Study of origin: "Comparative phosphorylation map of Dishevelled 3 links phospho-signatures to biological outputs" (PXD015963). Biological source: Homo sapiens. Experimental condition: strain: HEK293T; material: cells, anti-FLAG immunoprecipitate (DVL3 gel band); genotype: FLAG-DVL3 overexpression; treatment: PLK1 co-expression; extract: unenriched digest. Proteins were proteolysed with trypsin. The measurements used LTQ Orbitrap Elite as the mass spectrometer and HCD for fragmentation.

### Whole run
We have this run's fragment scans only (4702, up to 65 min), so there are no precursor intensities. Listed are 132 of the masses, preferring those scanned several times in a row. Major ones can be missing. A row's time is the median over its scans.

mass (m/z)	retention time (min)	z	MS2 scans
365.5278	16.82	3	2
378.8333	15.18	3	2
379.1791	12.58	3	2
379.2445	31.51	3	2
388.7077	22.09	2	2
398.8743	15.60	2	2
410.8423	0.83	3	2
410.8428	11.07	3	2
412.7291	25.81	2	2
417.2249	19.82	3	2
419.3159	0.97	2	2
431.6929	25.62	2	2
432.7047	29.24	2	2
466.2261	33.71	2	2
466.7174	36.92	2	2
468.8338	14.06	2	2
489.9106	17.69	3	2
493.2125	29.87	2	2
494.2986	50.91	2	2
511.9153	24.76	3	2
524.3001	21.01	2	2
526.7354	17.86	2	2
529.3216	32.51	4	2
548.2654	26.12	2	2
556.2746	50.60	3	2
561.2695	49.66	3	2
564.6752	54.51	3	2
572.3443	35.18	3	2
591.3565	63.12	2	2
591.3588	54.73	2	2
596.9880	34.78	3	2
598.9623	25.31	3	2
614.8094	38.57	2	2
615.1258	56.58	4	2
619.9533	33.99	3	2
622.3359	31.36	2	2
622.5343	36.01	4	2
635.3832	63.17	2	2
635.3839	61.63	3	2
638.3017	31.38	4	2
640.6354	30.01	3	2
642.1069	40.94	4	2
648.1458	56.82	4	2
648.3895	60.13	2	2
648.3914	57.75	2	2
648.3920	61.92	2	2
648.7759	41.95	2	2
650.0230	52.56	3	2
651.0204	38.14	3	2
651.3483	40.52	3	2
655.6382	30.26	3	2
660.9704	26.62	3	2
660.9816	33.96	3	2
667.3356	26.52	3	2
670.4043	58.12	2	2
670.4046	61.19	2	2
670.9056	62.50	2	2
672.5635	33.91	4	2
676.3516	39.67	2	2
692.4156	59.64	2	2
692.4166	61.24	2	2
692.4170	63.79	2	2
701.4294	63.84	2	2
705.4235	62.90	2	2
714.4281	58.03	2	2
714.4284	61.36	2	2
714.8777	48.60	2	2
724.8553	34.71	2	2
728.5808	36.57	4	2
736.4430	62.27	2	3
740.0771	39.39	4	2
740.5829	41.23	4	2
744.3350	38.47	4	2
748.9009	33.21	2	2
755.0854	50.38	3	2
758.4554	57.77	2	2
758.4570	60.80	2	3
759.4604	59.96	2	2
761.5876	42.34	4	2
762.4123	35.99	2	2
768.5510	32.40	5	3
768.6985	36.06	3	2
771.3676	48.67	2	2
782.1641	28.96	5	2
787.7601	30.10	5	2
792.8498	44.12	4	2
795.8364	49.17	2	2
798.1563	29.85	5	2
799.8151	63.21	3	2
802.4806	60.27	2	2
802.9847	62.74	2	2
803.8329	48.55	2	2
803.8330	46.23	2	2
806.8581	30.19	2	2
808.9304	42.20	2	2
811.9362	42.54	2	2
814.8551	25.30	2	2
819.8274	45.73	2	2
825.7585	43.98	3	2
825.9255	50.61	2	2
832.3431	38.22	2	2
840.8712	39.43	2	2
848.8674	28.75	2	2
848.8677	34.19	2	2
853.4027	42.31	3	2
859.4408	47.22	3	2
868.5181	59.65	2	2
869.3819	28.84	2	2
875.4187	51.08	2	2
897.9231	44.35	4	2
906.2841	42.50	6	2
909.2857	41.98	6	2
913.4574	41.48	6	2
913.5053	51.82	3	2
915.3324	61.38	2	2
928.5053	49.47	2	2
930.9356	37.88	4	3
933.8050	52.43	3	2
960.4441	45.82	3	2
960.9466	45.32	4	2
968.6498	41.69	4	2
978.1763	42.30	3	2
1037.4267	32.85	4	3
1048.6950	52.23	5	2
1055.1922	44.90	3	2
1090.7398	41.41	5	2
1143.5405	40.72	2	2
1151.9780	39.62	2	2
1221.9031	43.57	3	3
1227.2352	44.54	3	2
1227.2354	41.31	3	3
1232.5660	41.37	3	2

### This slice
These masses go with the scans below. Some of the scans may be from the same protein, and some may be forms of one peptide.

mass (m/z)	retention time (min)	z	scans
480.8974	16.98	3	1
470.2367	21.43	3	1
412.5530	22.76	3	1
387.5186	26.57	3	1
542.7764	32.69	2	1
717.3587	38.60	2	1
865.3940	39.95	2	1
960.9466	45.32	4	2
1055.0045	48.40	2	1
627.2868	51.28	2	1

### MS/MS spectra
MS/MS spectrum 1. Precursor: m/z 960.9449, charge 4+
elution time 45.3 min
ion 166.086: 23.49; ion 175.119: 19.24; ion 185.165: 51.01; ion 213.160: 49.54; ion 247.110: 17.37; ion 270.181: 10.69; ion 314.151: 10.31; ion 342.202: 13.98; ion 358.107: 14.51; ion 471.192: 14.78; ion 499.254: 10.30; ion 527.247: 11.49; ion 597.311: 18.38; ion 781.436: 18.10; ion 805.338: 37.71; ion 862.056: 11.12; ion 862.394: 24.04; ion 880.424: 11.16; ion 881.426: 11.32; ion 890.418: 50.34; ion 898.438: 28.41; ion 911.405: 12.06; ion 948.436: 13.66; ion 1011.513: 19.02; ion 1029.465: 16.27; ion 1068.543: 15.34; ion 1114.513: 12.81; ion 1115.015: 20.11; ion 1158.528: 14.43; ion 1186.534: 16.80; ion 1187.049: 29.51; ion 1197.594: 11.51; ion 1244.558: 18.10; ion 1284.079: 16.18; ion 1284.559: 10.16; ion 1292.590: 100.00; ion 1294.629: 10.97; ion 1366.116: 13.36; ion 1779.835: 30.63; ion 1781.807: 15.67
Identified fragments:
y23++ 1292.590
a2+ 185.165
y15++ 890.418
b2+ 213.160
y15+ 1779.835
b8+ 898.438
y23+++ 13C 862.394
y19++ 13C 1115.015
y1+ 175.119
b9+ 1011.513
y5+ 597.311
y7+ 781.436
int(VM[+15.9949]) 247.110
y21++ 1186.534
y17++ 1029.465
y23-NH3++ 1284.079
y10+ 1068.543
int(LEC[+125.0477]) 471.192
int(EC[+125.0477]) 358.107
b3+ 342.202
y24++ 1366.116
y19++ 1114.513
y11+ 1197.594
int(PDGSGI) 527.247
y15-H2O++ 881.426
b8-H2O+ 880.424
y23+++ 862.056
int(GIV) 270.181
y9++ 499.254
Peptide call: VLEC[+125.0477]LASGIVM[+15.9949]PDGSGIYDPC[+125.0477]EKEATDAIGHLDR - 0.90

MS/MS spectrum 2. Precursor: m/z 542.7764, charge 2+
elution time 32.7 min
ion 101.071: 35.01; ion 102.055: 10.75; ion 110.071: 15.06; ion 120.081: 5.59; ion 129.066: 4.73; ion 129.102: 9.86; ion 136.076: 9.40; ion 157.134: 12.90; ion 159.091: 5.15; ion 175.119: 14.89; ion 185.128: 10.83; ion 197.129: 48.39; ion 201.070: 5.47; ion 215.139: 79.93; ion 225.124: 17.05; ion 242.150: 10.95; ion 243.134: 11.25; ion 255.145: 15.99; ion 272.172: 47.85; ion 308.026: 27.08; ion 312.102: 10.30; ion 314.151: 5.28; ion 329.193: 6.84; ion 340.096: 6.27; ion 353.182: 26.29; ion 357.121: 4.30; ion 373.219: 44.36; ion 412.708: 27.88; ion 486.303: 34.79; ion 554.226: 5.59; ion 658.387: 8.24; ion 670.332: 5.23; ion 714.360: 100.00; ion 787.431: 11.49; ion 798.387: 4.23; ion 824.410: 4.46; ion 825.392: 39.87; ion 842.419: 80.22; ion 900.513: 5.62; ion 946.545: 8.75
Identified fragments:
y5+ 714.360
y6+ 842.419
a2+ 215.139
y2+ 272.172
y3+ 373.219
y6-NH3+ 825.392
imm(Q) 101.071
y4+ 486.303
y6-H2O++ 412.708
b3-H2O+ 353.182
b2-H2O+ 225.124
y2-NH3+ 255.145
y1+ 175.119
b2+ 243.134
int(LQ) 242.150
a1+ 102.055
y6-H2O+ 824.410
int(QC[+125.0477]) 357.121
Peptide call: ELQC[+125.0477]LTPR - 0.90

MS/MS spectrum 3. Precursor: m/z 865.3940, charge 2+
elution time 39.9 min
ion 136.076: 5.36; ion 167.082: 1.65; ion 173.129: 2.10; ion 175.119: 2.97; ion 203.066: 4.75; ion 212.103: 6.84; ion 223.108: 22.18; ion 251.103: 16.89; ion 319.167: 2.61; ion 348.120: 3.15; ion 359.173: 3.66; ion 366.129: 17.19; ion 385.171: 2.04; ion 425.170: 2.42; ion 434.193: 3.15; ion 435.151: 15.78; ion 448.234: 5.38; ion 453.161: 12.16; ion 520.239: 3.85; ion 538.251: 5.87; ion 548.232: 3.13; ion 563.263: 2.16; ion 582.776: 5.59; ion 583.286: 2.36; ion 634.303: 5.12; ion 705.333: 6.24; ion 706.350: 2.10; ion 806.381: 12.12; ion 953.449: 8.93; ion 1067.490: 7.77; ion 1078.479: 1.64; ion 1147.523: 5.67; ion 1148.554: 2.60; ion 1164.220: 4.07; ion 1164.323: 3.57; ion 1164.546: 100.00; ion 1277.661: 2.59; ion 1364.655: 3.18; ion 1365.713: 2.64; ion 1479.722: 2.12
Identified fragments:
b10+ 1164.546
b10-NH3+ 1147.523
b10++ 582.776
b5-H2O+ 548.232
y1+ 175.119
Peptide call: KAGT[Phospho]QIENIEEDFR - 0.50

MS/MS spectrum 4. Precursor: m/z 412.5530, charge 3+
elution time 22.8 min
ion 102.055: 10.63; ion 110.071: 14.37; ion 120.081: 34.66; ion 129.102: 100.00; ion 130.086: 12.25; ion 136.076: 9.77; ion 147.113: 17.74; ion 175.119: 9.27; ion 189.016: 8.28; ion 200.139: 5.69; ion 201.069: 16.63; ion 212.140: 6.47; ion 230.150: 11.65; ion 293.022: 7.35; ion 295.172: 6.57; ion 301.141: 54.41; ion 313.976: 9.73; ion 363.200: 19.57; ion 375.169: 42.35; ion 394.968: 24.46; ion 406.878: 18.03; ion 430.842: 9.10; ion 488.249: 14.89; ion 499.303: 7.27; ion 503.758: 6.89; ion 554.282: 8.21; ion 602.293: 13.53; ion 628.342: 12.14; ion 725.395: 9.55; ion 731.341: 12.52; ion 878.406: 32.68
Identified fragments:
y1-H2O+ 129.102
y2+ 375.169
imm(F) 120.081
y6+ 878.406
prec-NH3+++ 406.878
y1+ 147.113
y3+ 488.249
y4+ 602.293
y5+ 731.341
y1-NH3+ 130.086
b2+ 230.150
imm(E) 102.055
y8++ 554.282
y7++ 503.758
b2-H2O+ 212.140
Peptide call: KTKFENLC[+125.0477]K - 0.90

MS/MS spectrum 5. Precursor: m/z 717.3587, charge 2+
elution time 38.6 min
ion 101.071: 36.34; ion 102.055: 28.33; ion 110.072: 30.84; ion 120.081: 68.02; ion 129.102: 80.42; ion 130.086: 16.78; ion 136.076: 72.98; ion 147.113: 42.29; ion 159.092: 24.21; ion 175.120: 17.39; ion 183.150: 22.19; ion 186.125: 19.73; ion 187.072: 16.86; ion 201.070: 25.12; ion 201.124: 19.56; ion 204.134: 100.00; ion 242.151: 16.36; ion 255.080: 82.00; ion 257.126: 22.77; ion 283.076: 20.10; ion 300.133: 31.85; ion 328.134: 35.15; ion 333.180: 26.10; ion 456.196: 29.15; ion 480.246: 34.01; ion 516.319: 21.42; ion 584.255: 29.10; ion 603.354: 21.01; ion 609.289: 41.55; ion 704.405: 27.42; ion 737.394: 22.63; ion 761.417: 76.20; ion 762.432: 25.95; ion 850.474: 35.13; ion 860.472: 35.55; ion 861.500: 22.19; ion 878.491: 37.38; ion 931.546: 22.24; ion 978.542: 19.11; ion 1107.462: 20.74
Identified fragments:
y2+ 204.134
y1-H2O+ 129.102
imm(F) 120.081
y1+ 147.113
y5+ 609.289
imm(Q) 101.071
b2+ 328.134
y7+ 850.474
y4+ 480.246
a2+ 300.133
b3+ 456.196
b4+ 584.255
imm(E) 102.055
y3+ 333.180
a1+ 201.070
int(QQ) 257.126
y6+ 737.394
y2-H2O+ 186.125
y8+ 978.542
int(EG) 187.072
y1-NH3+ 130.086
int(QL) 242.151
Peptide call: C[+125.0477]VQQLKEFEGK - 0.90

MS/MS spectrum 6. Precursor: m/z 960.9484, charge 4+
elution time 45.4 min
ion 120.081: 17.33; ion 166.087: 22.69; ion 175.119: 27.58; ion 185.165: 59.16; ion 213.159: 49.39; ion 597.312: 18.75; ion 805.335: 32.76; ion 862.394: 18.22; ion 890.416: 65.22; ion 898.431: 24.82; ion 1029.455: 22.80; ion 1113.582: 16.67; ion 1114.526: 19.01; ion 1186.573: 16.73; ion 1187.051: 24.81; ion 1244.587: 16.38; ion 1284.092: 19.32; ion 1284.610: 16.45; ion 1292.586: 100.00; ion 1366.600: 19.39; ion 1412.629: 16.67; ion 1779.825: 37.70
Same precursor as scan 1 and at about the same time. The peaks in common include that scan's b8+, y1+, y5+, y15+, y15++, y17++, y19++ and y23++.
Identified fragments:
y23++ 1292.586
y15++ 890.416
a2+ 185.165
b2+ 213.159
y15+ 1779.825
y1+ 175.119
b8+ 898.431
y17++ 1029.455
y23-NH3++ 1284.092
y19++ 1114.526
y5+ 597.312
Peptide call: VLEC[+125.0477]LASGIVM[+15.9949]PDGSGIYDPC[+125.0477]EKEATDAIGHLDR - 0.60

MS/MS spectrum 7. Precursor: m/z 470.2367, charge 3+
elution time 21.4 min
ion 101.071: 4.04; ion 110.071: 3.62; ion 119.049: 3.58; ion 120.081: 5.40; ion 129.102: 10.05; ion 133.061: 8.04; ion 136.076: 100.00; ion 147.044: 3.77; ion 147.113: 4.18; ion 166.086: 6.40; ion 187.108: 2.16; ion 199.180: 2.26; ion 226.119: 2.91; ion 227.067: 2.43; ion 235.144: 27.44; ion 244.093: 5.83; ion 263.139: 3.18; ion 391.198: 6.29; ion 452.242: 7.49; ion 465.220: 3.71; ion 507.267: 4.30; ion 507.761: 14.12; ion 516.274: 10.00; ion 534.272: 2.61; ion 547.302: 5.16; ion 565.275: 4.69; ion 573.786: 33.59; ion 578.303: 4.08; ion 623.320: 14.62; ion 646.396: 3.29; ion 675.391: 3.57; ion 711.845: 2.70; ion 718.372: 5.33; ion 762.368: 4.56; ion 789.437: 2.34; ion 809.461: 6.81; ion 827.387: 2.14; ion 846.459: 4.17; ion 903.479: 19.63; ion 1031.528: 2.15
Identified fragments:
imm(Y) 136.076
y9++ 573.786
a2+ 235.144
y10++ 623.320
y8-NH3++ 507.761
y1-H2O+ 129.102
y8++ 516.274
y9-NH3++ 565.275
y8-H2O++ 507.267
y1+ 147.113
b2+ 263.139
Peptide call: YVDNNRSNWLK - 0.90

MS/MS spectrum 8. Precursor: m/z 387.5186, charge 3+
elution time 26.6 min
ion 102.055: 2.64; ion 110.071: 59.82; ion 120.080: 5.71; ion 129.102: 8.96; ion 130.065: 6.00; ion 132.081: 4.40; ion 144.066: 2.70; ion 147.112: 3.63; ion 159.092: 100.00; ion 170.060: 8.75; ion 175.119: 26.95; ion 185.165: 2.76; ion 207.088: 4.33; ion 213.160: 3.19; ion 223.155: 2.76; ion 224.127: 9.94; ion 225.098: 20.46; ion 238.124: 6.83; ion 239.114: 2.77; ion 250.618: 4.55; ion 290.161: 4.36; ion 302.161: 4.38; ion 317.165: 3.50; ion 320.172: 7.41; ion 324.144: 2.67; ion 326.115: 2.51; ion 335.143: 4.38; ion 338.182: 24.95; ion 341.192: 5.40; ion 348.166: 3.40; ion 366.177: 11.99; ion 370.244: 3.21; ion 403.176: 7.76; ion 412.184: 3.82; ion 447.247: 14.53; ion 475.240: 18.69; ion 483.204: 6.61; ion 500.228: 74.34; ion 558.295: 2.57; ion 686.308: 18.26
Identified fragments:
imm(W) 159.092
y3+ 500.228
imm(H) 110.071
y1+ 175.119
b3+ 338.182
b2+ 225.098
b4+ 475.240
y4+ 686.308
a4+ 447.247
y2+ 403.176
b3-H2O+ 320.172
b4++ 238.124
y3-NH3+ 483.204
y3++ 250.618
y4-NH3++ 335.143
b2-H2O+ 207.088
y5++ 412.184
int(HW) 324.144
int(PC[+125.0477]) 326.115
Peptide call: HSIHWPC[+125.0477]R - 0.90

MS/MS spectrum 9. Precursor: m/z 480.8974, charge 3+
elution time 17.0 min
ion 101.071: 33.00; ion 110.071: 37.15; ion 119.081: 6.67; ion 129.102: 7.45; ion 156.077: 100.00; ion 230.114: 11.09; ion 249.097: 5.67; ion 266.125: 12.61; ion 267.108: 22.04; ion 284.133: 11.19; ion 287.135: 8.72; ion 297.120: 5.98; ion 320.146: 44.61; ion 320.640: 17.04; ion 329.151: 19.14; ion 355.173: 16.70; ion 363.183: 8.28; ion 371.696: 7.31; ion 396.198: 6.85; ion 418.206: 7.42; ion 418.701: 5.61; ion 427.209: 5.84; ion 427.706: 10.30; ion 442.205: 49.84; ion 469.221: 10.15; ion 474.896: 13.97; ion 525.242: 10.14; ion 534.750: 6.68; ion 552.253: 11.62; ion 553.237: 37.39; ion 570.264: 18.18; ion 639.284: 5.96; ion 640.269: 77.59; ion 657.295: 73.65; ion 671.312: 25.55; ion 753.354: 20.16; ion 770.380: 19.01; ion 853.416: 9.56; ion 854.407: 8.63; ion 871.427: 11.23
Identified fragments:
y1+ 156.077
b5-NH3+ 640.269
b5+ 657.295
y4+ 442.205
b5-H2O++ 320.146
y5-NH3+ 553.237
imm(H) 110.071
a1+ 101.071
y6+ 671.312
y2-NH3+ 267.108
b6-NH3+ 753.354
b5++ 329.151
b6+ 770.380
y5+ 570.264
b5-NH3++ 320.640
y3+ 355.173
prec-H2O+++ 474.896
y2-H2O+ 266.125
y5-H2O+ 552.253
b7+ 871.427
y2+ 284.133
int(TQ) 230.114
b7-NH3++ 427.706
b4-NH3+ 525.242
b7-H2O+ 853.416
int(QSA) 287.135
b7-NH3+ 854.407
b3-NH3+ 396.198
b5-H2O+ 639.284
b7-H2O++ 427.209
Peptide call: QQREDITQSAQH - 0.99

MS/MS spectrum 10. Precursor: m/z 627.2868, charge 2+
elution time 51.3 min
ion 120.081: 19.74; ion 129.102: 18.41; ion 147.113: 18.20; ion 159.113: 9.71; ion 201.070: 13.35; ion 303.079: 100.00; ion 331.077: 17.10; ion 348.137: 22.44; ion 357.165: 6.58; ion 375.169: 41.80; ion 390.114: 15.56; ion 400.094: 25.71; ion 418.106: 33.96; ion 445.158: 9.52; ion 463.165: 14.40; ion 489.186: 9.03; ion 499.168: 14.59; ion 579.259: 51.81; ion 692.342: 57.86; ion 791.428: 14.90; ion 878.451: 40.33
Identified fragments:
y5+ 692.342
y4+ 579.259
y2+ 375.169
y7+ 878.451
a2+ 348.137
imm(F) 120.081
y1-H2O+ 129.102
y1+ 147.113
b3+ 463.165
a1+ 201.070
b3-H2O+ 445.158
Peptide call: C[+125.0477]FSVLGFC[+125.0477]K - 0.90

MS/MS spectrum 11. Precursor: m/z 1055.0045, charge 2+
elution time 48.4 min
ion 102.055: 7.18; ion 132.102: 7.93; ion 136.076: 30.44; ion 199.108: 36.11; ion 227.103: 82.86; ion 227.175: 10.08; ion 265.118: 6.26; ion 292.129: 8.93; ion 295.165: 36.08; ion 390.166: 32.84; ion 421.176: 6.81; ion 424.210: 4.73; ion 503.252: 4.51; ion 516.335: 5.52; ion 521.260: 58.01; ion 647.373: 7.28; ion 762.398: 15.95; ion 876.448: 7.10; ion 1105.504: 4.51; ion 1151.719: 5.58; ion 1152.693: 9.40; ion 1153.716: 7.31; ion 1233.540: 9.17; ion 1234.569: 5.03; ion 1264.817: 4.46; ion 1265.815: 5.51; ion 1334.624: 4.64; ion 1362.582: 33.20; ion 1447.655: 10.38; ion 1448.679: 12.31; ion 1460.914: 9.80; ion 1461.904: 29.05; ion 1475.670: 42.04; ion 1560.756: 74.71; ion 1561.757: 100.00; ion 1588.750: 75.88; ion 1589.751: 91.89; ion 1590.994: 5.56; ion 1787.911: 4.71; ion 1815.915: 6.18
Identified fragments:
a12+ 13C 1561.757
b12+ 13C 1589.751
b12+ 1588.750
a12+ 1560.756
y4+ 521.260
b11+ 1475.670
y2+ 295.165
b10+ 1362.582
int(PEY) 390.166
imm(Y) 136.076
b6+ 762.398
b9+ 1233.540
y1+ 132.102
b5+ 647.373
imm(E) 102.055
b7+ 876.448
b4+ 516.335
y3+ 424.210
y4-H2O+ 503.252
Peptide call: RVFIMDNC[+125.0477]EELIPEYL - 0.90

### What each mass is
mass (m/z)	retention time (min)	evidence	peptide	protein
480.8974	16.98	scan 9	QQREDITQSAQH	ILF3
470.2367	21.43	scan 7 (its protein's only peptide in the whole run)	YVDNNRSNWLK	RYR3 (rests on one peptide)
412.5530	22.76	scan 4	KTKFENLC[+125.0477]K	HSP90AA1 (or a close relative)
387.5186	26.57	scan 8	HSIHWPC[+125.0477]R	XRCC5
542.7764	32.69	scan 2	ELQC[+125.0477]LTPR	SSRP1
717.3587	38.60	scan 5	C[+125.0477]VQQLKEFEGK	HSP90AA1 (or a close relative)
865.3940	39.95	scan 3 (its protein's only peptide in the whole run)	KAGT[Phospho]QIENIEEDFR (uncertain)	ACTN1 (or a close relative), if the peptide is right (rests on one peptide)
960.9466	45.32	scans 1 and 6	VLEC[+125.0477]LASGIVM[+15.9949]PDGSGIYDPC[+125.0477]EKEATDAIGHLDR	ILF3
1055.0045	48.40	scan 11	RVFIMDNC[+125.0477]EELIPEYL	HSP90AA1
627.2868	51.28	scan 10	C[+125.0477]FSVLGFC[+125.0477]K	XRCC5

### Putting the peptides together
- Scans 1 and 9: 2 peptides of Interleukin enhancer-binding factor 3 (ILF3, Q12906). These scans cover residues 275-320 of its 894 residues. Scan 6 may belong here too.
- Scans 4, 5 and 11: 3 peptides of Heat shock protein HSP 90-alpha (HSP90AA1, P07900). These scans cover residues 367-382, 529-539 and 565-573 of its 732 residues. 2 of the peptides could also come from a close relative.
- Scans 8 and 10: 2 peptides of X-ray repair cross-complementing protein 5 (XRCC5, P13010). These scans cover residues 243-250 and 339-347 of its 732 residues.